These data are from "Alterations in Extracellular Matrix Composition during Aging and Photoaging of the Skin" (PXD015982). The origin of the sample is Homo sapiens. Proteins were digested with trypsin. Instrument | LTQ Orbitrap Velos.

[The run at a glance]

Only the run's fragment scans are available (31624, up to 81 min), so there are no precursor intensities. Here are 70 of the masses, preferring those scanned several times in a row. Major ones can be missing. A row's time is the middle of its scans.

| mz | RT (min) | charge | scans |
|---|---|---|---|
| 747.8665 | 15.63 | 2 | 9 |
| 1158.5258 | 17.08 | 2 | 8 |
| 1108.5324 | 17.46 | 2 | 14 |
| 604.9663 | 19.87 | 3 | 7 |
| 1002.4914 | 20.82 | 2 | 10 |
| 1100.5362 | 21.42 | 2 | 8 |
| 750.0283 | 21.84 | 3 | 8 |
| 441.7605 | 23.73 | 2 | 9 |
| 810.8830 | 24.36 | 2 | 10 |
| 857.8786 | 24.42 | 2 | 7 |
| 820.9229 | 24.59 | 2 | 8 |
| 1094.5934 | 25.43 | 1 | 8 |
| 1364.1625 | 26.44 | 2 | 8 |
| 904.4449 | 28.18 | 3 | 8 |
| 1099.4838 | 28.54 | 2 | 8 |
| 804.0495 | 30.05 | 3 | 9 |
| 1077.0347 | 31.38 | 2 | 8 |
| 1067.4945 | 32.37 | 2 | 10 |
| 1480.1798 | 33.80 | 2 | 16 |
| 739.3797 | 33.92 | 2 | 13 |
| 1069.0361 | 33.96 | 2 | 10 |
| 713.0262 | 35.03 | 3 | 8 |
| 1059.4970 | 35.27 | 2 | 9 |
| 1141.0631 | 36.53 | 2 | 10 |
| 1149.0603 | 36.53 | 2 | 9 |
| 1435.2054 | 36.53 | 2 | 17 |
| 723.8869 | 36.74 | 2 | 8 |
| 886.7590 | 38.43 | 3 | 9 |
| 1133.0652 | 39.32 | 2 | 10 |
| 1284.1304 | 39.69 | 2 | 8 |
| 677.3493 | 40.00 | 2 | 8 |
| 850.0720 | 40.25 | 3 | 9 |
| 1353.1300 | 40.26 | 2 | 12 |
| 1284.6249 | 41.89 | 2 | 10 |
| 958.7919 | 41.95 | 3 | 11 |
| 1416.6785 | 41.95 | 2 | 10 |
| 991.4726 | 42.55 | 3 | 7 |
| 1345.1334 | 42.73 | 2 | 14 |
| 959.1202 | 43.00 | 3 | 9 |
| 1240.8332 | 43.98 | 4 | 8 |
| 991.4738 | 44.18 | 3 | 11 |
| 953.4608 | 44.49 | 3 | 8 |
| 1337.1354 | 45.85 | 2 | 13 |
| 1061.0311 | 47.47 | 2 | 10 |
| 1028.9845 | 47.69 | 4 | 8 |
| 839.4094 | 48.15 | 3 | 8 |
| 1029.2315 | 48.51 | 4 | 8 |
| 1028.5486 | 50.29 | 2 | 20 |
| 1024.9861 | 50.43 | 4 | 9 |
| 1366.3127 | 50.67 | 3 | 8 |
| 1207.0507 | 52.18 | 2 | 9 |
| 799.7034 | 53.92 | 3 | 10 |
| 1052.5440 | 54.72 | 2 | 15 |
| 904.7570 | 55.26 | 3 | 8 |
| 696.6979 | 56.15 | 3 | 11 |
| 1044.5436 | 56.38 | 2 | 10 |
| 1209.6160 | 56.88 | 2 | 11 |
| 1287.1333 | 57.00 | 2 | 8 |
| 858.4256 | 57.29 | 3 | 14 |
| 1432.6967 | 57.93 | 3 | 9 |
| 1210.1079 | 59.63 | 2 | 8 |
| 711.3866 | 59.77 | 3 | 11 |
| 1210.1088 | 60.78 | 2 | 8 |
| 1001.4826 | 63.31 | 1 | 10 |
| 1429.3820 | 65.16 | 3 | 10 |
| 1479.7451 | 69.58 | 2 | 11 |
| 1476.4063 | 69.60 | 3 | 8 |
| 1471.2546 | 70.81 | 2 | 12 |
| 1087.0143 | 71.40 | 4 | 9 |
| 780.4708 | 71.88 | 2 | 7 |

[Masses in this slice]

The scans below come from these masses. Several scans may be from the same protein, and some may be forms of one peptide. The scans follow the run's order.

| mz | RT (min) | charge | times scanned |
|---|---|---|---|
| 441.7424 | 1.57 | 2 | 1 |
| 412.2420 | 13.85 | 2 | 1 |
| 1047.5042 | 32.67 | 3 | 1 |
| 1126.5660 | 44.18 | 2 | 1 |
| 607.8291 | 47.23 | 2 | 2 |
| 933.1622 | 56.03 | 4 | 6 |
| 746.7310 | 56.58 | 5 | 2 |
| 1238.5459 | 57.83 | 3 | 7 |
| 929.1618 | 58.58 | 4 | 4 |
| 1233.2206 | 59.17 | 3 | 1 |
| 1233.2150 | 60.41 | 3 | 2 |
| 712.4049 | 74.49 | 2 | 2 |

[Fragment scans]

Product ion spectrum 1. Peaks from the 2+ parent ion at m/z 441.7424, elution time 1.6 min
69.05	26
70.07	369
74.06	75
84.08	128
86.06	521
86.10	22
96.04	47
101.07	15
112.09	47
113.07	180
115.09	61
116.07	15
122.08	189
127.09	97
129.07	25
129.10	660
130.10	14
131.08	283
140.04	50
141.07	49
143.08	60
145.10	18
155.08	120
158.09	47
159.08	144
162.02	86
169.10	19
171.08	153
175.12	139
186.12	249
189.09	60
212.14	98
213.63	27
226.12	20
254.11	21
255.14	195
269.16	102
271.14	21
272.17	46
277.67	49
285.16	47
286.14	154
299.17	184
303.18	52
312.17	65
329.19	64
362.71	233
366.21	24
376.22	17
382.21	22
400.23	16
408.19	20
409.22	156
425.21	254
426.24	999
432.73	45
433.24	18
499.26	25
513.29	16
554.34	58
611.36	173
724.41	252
Identified fragments:
y1	175.12
y2	272.17
y3	329.19
y4	426.24
y4^2	213.63
y5	554.34
y5^2	277.67
y6	611.36
y7	724.41
y7^2	362.71
b2	159.08
y1-NH3	158.09
y2-NH3	255.14
y3-NH3	312.17
y4-NH3	409.22
y5-NH3^2	269.16
b2-H2O	141.07
b3-H2O	254.11
a2	131.08
p-H2O^2	432.73
internal PG-CO	127.09
internal P[+15.9949]G-CO	143.08
internal PG	155.08
internal P[+15.9949]G	171.08
internal GK	186.12
internal P[+15.9949]GK	299.17
imm. P	70.07
imm. T	74.06
imm. K-NH3	84.08
imm. R-NH3	112.09
Peptide call: GTP[+15.9949]GKPGPR
Assignment confidence: 90%
From: Collagen alpha-1(V) chain (COL5A1, P20908)

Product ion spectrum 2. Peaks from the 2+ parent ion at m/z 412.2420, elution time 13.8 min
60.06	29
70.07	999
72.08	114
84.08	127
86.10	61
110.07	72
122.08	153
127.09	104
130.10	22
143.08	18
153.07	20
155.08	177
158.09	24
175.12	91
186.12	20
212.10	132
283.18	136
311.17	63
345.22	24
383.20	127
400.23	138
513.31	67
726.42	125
Identified fragments:
y1	175.12
y4	400.23
y5	513.31
y8	726.42
b2	155.08
b3	212.10
b4	311.17
y1-NH3	158.09
y4-NH3	383.20
a2	127.09
a4	283.18
imm. P	70.07
imm. V	72.08
imm. L/I	86.10
Peptide call: PGGVLPGAR
Assignment confidence: 99%
From: Elastin (ELN, P15502)

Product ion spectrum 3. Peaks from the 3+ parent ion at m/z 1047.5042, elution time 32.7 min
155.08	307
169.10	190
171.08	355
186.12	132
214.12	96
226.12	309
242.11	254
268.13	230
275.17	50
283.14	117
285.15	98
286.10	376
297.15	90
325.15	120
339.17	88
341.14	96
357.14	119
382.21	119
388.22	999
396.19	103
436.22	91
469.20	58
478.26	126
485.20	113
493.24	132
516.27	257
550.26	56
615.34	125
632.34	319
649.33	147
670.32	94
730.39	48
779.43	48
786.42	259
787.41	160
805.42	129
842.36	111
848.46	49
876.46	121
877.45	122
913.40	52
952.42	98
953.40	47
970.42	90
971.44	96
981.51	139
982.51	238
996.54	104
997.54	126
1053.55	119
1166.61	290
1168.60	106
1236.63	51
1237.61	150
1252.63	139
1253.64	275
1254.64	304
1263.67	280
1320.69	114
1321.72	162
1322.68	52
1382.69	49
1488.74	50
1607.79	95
Identified fragments:
y7^2	388.22
y12	1382.69
y15^2	805.42
y17^2	876.46
b2	155.08
a3	242.11
Peptide call: GPDPLQYM[+15.9949]RADQ[+0.9840]AAGGLRQHDAEVDATLK
Assignment confidence: 20%
Competing matches: GPDPLQ[+0.9840]YM[+15.9949]RADQAAGGLRQHDAEVDATLK 10%; GP[+15.9949]DPLQYMRADQAAGGLRQHDAEVDATLK with an M+1 precursor 5%
From: Collagen alpha-1(II) chain (COL2A1, P02458), if the peptide is right

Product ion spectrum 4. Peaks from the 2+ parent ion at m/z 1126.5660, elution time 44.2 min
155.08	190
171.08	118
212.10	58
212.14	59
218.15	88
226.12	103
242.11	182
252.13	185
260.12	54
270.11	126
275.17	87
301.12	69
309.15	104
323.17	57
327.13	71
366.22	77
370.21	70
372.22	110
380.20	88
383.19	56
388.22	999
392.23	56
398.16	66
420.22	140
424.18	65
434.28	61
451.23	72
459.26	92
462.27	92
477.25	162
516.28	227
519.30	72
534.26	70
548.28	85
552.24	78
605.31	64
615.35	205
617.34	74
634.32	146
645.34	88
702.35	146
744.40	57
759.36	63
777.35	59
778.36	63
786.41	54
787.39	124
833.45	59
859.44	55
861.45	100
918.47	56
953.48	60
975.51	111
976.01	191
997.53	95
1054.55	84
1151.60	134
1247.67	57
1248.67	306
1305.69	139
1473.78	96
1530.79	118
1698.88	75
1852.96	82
Identified fragments:
y2	218.15
y3	275.17
b2	155.08
b3	252.13
b4	309.15
Peptide call: GPPGPPGPPGEQ[+0.9840]GLPGLEGREGAK
Assignment confidence: 60%
From: Collagen alpha-3(V) chain (COL5A3, P25940), if the peptide is right

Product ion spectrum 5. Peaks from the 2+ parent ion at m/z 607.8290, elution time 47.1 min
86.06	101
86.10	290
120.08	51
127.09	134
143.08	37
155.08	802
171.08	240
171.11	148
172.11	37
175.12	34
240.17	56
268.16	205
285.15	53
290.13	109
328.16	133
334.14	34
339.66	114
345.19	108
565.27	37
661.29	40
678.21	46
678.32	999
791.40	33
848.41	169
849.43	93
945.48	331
Identified fragments:
y1	175.12
y3	345.19
y5	565.27
y6	678.32
y6^2	339.66
y7	791.40
y9	945.48
b2	171.11
y3-NH3	328.16
y6-NH3	661.29
internal PG-CO	127.09
internal P[+15.9949]G-CO	143.08
internal PG	155.08
internal P[+15.9949]G	171.08
internal PGL	268.16
internal P[+15.9949]GY	334.14
imm. L/I	86.10
Peptide call: LGVPGLP[+15.9949]GYP[+15.9949]GR
Assignment confidence: 75%
From: Collagen alpha-1(V) chain (COL5A1, P20908) (or a close relative), if the peptide is right

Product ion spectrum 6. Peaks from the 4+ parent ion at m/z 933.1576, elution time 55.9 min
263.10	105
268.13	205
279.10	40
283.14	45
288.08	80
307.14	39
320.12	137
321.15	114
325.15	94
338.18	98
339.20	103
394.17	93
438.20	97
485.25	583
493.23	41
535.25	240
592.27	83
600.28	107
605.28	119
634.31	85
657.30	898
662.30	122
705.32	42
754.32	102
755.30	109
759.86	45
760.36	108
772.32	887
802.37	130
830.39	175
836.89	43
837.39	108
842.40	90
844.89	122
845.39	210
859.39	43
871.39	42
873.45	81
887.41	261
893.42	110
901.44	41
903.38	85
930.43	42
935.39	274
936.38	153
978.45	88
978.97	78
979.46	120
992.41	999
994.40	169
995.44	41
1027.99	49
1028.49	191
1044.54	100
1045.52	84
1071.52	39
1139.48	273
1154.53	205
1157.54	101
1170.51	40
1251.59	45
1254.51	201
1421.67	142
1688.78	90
Identified fragments:
y2	338.18
y3	485.25
y4	600.28
y5	657.30
y6	772.32
y7	935.39
y8	992.41
y9	1139.48
y10	1254.51
b3	283.14
b6	605.28
b7	662.30
b9	830.39
b10	887.41
b13	1154.53
b14	1251.59
b16	1421.67
b17^2	759.86
b19	1688.78
b19^2	844.89
b20^2	893.42
b22^2	978.45
b23^2	1027.99
y2-NH3	321.15
y6-H2O	754.32
y6-NH3	755.30
internal DF	263.10
internal GPP[+15.9949]	268.13
internal YD	279.10
internal DGD	288.08
internal DFG	320.12
internal GPP[+15.9949]G	325.15
internal P[+15.9949]GPP[+15.9949]G	438.20
internal PP[+15.9949]GPP[+15.9949]G	535.25
b19^2 13C	845.39
Peptide call: GPQGHQGPAGPP[+15.9949]GPP[+15.9949]GPP[+15.9949]GPP[+15.9949]GVSGGGYDFGYDGDFYR
Assignment confidence: 70%
From: Collagen alpha-2(I) chain (COL1A2, P08123), if the peptide is right

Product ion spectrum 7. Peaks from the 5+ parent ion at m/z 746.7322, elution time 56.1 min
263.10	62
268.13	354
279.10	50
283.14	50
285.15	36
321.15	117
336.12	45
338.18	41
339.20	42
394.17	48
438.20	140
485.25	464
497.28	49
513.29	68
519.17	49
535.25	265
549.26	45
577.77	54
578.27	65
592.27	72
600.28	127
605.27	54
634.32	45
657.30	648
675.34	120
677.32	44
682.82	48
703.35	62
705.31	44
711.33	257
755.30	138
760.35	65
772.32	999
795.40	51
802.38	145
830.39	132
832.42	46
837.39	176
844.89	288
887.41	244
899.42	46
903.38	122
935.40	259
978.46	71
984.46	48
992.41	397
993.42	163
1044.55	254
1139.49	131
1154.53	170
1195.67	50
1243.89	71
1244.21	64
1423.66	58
Identified fragments:
y2	338.18
y3	485.25
y4	600.28
y5	657.30
y6	772.32
y7	935.40
y8	992.41
y9	1139.49
b3	283.14
b6	605.27
b9	830.39
b10	887.41
b11	984.46
b12^2	549.26
b13	1154.53
b13^2	577.77
b15^2	682.82
b16^2	711.33
b19^2	844.89
b22^2	978.46
y2-NH3	321.15
y6-NH3	755.30
internal DF	263.10
internal GPP[+15.9949]	268.13
internal YD	279.10
internal GYD	336.12
internal P[+15.9949]GPP[+15.9949]G	438.20
internal PP[+15.9949]GPP[+15.9949]G	535.25
b13^2 13C	578.27
Peptide call: GPQGHQGPAGPP[+15.9949]GPP[+15.9949]GP[+15.9949]PGP[+15.9949]PGVSGGGYDFGYDGDFYR
Assignment confidence: 20%
Competing matches: GPQGHQGPAGPP[+15.9949]GP[+15.9949]PGPP[+15.9949]GP[+15.9949]PGVSGGGYDFGYDGDFYR 20%; GPQGHQGPAGPP[+15.9949]GP[+15.9949]PGP[+15.9949]PGPP[+15.9949]GVSGGGYDFGYDGDFYR 20%
From: Collagen alpha-2(I) chain (COL1A2, P08123), if the peptide is right

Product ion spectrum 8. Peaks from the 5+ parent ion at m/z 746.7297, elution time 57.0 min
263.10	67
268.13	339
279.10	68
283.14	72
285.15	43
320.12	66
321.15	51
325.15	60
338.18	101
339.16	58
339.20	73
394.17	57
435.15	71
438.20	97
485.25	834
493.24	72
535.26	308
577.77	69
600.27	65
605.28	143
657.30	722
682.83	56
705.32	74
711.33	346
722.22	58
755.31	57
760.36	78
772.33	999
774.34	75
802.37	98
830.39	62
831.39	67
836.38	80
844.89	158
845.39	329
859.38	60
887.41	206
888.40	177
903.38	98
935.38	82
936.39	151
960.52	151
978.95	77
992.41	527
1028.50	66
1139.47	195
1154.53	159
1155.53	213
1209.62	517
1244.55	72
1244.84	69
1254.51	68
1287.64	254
Identified fragments:
y2	338.18
y3	485.25
y4	600.27
y5	657.30
y6	772.33
y7	935.38
y8	992.41
y9	1139.47
y10	1254.51
b3	283.14
b6	605.28
b9	830.39
b10	887.41
b13	1154.53
b13^2	577.77
b15^2	682.83
b16^2	711.33
b19^2	844.89
y2-NH3	321.15
y6-NH3	755.31
b19-NH3^2	836.38
internal DF	263.10
internal GPP[+15.9949]	268.13
internal YD	279.10
internal DFG	320.12
internal GPP[+15.9949]G	325.15
internal AGPP[+15.9949]	339.16
internal DGDF	435.15
internal PAGPP[+15.9949]G	493.24
b13 13C	1155.53
Peptide call: GPQGHQGPAGPP[+15.9949]GP[+15.9949]PGP[+15.9949]PGP[+15.9949]PGVSGGGYDFGYDGDFYR
Assignment confidence: 10%
Competing matches: GPQGHQGPAGP[+15.9949]PGPP[+15.9949]GP[+15.9949]PGP[+15.9949]PGVSGGGYDFGYDGDFYR 10%; GPQGHQGPAGP[+15.9949]PGP[+15.9949]PGPP[+15.9949]GP[+15.9949]PGVSGGGYDFGYDGDFYR 10%; GPQGHQGPAGP[+15.9949]PGP[+15.9949]PGP[+15.9949]PGPP[+15.9949]GVSGGGYDFGYDGDFYR 10%
From: Collagen alpha-2(I) chain (COL1A2, P08123), if the peptide is right

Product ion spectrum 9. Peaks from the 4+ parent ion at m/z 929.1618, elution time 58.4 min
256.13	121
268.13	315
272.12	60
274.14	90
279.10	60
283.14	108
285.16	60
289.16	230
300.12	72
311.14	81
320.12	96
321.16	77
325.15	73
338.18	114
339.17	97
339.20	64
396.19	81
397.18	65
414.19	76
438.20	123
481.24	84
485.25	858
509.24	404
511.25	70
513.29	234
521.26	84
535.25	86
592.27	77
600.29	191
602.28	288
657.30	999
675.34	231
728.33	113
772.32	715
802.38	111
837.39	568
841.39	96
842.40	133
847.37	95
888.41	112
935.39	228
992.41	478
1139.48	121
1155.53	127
Identified fragments: nothing assigned
Peptide call: unassigned

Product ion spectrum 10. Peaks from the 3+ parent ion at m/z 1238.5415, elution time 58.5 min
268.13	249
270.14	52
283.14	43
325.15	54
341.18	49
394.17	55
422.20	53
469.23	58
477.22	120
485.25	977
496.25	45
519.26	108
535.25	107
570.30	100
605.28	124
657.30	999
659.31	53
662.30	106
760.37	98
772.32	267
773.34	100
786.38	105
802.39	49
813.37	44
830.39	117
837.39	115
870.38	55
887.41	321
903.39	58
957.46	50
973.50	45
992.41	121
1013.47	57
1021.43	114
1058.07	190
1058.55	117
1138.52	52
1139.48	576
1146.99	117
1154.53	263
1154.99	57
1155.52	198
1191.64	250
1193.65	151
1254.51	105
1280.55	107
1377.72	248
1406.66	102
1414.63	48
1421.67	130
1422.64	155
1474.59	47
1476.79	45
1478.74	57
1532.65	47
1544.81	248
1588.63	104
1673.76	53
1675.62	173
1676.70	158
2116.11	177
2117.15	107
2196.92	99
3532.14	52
Identified fragments:
y3	485.25
y5	657.30
y6	772.32
y8	992.41
y9	1139.48
y10	1254.51
y12	1474.59
y14	1588.63
y19^2	1021.43
y22^2	1146.99
y25^2	1280.55
b3	283.14
b5	477.22
b6	605.28
b7	662.30
b9	830.39
b10	887.41
b13	1154.53
b16	1421.67
b10-NH3	870.38
internal GPP[+15.9949]	268.13
internal GPP[+15.9949]G	325.15
internal PGVS	341.18
internal P[+15.9949]GPPG	422.20
internal PP[+15.9949]GPPG	519.26
internal PP[+15.9949]GPP[+15.9949]G	535.25
Peptide call: GPQGHQGPAGPP[+15.9949]GPP[+15.9949]GPPGP[+15.9949]PGVSGGGYDFGYDGDFYR
Assignment confidence: 20%
Competing matches: GPQGHQGPAGP[+15.9949]PGPP[+15.9949]GPPGPP[+15.9949]GVSGGGYDFGYDGDFYR 20%
From: Collagen alpha-2(I) chain (COL1A2, P08123), if the peptide is right

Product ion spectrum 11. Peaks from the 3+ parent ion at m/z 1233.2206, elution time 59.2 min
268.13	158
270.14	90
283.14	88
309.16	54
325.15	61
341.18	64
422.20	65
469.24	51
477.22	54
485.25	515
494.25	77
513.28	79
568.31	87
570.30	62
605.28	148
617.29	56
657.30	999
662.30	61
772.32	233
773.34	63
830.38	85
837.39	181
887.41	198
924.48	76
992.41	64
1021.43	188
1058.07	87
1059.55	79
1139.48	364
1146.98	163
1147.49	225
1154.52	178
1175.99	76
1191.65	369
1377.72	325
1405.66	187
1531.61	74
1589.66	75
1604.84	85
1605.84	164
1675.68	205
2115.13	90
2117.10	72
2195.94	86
Identified fragments:
y3	485.25
y5	657.30
y6	772.32
y8	992.41
y9	1139.48
y13	1531.61
y15	1675.68
y19^2	1021.43
y21	2195.94
y22^2	1146.98
b3	283.14
b5	477.22
b6	605.28
b7	662.30
b9	830.38
b10	887.41
b13	1154.52
b16	1405.66
b14-H2O^2	617.29
internal GPP[+15.9949]	268.13
internal P[+15.9949]GV	270.14
internal GPPG	309.16
internal GPP[+15.9949]G	325.15
internal P[+15.9949]GPPG	422.20
Peptide call: GPQGHQGPAGPP[+15.9949]GPPGPPGPP[+15.9949]GVSGGGYDFGYDGDFYR
Assignment confidence: 30%
From: Collagen alpha-2(I) chain (COL1A2, P08123), if the peptide is right

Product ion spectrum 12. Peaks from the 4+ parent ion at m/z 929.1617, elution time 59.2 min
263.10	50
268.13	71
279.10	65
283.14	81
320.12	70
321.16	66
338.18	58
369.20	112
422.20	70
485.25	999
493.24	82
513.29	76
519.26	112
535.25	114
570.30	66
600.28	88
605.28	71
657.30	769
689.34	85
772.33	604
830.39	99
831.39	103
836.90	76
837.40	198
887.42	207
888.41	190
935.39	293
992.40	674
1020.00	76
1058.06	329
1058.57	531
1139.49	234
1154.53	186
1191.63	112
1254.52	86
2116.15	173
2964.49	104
Identified fragments:
y2	338.18
y3	485.25
y4	600.28
y5	657.30
y6	772.33
y7	935.39
y8	992.40
y9	1139.49
y10	1254.52
b3	283.14
b6	605.28
b9	830.39
b10	887.42
b13	1154.53
b19^2	836.90
b23^2	1020.00
y2-NH3	321.16
internal DF	263.10
internal GPP[+15.9949]	268.13
internal YD	279.10
internal DFG	320.12
internal PGP[+15.9949]PG	422.20
internal PAGPP[+15.9949]G	493.24
internal P[+15.9949]PGPPG	519.26
internal PP[+15.9949]GP[+15.9949]PG	535.25
b9 13C	831.39
Peptide call: GPQGHQGPAGPP[+15.9949]GP[+15.9949]PGPPGP[+15.9949]PGVSGGGYDFGYDGDFYR
Assignment confidence: 10%
Competing matches: GPQGHQGPAGP[+15.9949]PGPP[+15.9949]GPPGP[+15.9949]PGVSGGGYDFGYDGDFYR 10%; GPQGHQGPAGP[+15.9949]PGP[+15.9949]PGPPGPP[+15.9949]GVSGGGYDFGYDGDFYR 10%; GPQGHQGPAGP[+15.9949]PGPPGPP[+15.9949]GP[+15.9949]PGVSGGGYDFGYDGDFYR 10%
From: Collagen alpha-2(I) chain (COL1A2, P08123), if the peptide is right

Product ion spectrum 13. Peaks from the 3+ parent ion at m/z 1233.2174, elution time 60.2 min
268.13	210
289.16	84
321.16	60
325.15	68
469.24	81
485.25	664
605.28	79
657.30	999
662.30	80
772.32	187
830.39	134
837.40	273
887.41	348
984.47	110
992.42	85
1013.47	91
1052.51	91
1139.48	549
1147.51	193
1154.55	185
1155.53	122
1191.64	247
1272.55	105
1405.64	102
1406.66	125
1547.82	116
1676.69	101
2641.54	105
Identified fragments:
y3	485.25
y5	657.30
y6	772.32
y8	992.42
y9	1139.48
y25^2	1272.55
b6	605.28
b7	662.30
b9	830.39
b10	887.41
b11	984.47
b13	1154.55
b16	1405.64
y2-NH3	321.16
internal GPP[+15.9949]	268.13
internal GPP[+15.9949]G	325.15
Peptide call: GPQGHQGPAGPP[+15.9949]GPPGPP[+15.9949]GPPGVSGGGYDFGYDGDFYR
Assignment confidence: 15%
Competing matches: GPQGHQGPAGPP[+15.9949]GPPGPPGPP[+15.9949]GVSGGGYDFGYDGDFYR 15%
From: Collagen alpha-2(I) chain (COL1A2, P08123), if the peptide is right

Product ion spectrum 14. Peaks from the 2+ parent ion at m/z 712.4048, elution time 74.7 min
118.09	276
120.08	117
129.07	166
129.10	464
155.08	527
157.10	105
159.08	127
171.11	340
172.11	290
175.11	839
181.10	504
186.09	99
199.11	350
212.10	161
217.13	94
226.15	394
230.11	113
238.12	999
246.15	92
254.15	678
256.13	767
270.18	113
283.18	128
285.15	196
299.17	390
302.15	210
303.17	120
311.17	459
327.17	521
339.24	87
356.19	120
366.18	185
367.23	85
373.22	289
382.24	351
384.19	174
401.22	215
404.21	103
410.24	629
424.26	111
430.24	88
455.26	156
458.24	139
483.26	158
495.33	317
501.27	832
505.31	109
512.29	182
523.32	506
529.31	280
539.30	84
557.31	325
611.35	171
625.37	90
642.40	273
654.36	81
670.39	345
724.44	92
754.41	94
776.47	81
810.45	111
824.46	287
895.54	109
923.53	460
Identified fragments:
y1	118.09
y2	175.11
y3	246.15
y4	303.17
y5	404.21
y6	501.27
y9	754.41
b3	302.15
b4	401.22
b5	458.24
b6	557.31
b7	670.39
b9	824.46
b10	923.53
y2-H2O	157.10
y4-H2O	285.15
y6-H2O	483.26
b6-H2O	539.30
a2	217.13
a4	373.22
a5	430.24
a6	529.31
a7	642.40
a10	895.54
internal GAG	186.09
internal TGA-H2O	212.10
internal TGA	230.11
internal PTG-H2O	238.12
internal PGV	254.15
internal PTG	256.13
internal GVL	270.18
internal PGVG	311.17
internal PTGA	327.17
internal GVLP	367.23
internal PTGAG	384.19
internal PGVGV	410.24
internal PGVGVL	523.32
imm. F	120.08
Peptide call: FPGVGVLPGVPTGAGV
Assignment confidence: 90%
From: Elastin (ELN, P15502)

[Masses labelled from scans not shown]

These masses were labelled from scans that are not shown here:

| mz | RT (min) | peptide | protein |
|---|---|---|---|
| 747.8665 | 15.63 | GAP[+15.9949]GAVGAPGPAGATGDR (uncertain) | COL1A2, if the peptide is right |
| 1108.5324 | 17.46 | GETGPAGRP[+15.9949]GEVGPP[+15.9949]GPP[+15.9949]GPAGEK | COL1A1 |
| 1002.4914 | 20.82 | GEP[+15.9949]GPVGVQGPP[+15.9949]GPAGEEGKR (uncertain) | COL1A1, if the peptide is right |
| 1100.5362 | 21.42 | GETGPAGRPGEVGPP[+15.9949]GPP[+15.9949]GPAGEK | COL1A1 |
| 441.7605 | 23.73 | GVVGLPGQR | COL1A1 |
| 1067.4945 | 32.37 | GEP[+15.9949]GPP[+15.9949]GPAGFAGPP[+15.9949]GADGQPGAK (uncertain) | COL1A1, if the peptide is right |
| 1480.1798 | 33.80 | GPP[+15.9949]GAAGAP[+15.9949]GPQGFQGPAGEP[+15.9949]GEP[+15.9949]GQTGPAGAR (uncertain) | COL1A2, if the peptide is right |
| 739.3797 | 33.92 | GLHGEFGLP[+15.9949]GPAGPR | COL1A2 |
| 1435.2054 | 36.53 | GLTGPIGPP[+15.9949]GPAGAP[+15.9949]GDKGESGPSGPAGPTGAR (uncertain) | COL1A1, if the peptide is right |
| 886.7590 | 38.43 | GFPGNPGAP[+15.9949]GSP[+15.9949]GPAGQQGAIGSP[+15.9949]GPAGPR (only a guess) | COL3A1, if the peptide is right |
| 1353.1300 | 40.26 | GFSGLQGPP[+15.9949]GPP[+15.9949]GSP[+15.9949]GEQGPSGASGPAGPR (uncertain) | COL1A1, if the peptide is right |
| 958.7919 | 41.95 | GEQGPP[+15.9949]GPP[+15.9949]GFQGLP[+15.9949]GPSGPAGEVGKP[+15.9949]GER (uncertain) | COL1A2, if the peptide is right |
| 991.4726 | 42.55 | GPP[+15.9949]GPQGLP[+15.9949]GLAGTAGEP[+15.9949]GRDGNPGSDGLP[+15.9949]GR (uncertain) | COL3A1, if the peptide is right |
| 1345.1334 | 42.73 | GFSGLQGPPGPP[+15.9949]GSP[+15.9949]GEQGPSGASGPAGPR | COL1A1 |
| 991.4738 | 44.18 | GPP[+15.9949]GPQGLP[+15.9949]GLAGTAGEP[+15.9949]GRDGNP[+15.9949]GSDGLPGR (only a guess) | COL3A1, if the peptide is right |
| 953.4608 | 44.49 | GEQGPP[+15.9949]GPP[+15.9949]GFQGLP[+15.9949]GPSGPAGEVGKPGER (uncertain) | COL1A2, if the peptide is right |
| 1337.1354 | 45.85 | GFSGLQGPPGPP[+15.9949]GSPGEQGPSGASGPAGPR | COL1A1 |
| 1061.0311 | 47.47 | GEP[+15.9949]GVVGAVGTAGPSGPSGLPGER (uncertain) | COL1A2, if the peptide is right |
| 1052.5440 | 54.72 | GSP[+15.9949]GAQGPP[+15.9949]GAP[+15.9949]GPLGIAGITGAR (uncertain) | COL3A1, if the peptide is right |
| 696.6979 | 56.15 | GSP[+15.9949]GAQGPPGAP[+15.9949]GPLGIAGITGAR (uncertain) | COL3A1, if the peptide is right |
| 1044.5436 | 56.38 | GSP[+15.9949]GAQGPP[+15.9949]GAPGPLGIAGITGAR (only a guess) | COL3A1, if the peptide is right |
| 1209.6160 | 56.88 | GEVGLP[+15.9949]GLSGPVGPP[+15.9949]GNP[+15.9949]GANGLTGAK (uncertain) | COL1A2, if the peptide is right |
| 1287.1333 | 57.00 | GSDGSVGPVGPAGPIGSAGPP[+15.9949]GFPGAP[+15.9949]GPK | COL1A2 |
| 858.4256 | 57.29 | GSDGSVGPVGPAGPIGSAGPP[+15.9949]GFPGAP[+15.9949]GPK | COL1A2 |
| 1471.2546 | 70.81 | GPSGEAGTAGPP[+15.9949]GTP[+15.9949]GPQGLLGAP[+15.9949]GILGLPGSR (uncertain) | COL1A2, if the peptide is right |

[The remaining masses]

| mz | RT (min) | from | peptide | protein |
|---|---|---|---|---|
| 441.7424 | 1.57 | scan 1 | GTP[+15.9949]GKPGPR | COL5A1 |
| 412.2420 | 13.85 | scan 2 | PGGVLPGAR | ELN |
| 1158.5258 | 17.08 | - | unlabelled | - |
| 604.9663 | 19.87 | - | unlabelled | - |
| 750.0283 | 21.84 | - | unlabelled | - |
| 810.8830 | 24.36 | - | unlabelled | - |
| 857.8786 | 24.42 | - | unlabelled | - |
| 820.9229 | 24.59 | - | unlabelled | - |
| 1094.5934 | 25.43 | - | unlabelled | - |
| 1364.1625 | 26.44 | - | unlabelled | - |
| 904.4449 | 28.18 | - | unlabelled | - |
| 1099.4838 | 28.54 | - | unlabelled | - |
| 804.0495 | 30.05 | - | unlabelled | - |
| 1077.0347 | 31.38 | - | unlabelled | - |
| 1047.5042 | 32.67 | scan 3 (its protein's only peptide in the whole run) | GPDPLQYM[+15.9949]RADQ[+0.9840]AAGGLRQHDAEVDATLK (only a guess) | COL2A1, if the peptide is right (rests on one peptide) |
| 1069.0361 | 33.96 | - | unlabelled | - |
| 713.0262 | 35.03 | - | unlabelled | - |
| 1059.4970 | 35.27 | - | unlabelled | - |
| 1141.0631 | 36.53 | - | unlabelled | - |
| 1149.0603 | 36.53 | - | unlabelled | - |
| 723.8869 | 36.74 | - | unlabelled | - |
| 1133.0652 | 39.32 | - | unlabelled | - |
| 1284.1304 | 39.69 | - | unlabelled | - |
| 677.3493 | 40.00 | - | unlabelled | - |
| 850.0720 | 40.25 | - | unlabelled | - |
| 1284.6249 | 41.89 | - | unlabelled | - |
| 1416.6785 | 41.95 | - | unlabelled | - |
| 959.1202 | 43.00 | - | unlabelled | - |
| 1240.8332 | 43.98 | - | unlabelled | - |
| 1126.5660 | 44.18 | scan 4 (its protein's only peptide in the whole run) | GPPGPPGPPGEQ[+0.9840]GLPGLEGREGAK (uncertain) | COL5A3, if the peptide is right (rests on one peptide) |
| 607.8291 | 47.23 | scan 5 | LGVPGLP[+15.9949]GYP[+15.9949]GR (uncertain) | COL5A1 (or a close relative), if the peptide is right |
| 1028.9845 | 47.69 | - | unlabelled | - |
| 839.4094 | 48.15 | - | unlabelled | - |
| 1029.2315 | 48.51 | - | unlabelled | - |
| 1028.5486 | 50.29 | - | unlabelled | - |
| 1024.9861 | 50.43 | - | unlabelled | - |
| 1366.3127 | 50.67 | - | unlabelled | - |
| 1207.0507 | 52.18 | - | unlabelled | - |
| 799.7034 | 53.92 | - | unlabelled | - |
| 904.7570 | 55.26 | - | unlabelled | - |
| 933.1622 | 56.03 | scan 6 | GPQGHQGPAGPP[+15.9949]GPP[+15.9949]GPP[+15.9949]GPP[+15.9949]GVSGGGYDFGYDGDFYR (uncertain) | COL1A2, if the peptide is right |
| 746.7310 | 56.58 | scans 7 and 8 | GPQGHQGPAGPP[+15.9949]GPP[+15.9949]GP[+15.9949]PGP[+15.9949]PGVSGGGYDFGYDGDFYR (only a guess) | COL1A2, if the peptide is right |
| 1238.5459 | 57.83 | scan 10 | GPQGHQGPAGPP[+15.9949]GPP[+15.9949]GPPGP[+15.9949]PGVSGGGYDFGYDGDFYR (only a guess) | COL1A2, if the peptide is right |
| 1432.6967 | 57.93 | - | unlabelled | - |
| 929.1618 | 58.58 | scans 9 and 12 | GPQGHQGPAGPP[+15.9949]GP[+15.9949]PGPPGP[+15.9949]PGVSGGGYDFGYDGDFYR (only a guess) | COL1A2, if the peptide is right |
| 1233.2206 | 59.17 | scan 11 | GPQGHQGPAGPP[+15.9949]GPPGPPGPP[+15.9949]GVSGGGYDFGYDGDFYR (only a guess) | COL1A2, if the peptide is right |
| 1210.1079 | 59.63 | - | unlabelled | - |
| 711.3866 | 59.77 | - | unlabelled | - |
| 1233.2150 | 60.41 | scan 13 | GPQGHQGPAGPP[+15.9949]GPPGPP[+15.9949]GPPGVSGGGYDFGYDGDFYR (only a guess) | COL1A2, if the peptide is right |
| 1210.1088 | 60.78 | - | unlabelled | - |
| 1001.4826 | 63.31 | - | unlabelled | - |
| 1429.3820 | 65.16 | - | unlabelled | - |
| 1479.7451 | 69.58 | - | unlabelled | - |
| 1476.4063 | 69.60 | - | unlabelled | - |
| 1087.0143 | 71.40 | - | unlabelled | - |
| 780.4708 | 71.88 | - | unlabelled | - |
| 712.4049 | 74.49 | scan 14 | FPGVGVLPGVPTGAGV | ELN |

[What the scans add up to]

- Scans 2 and 14: 2 peptides of Elastin (ELN, P15502). These scans cover residues 151-175 of its 786 residues.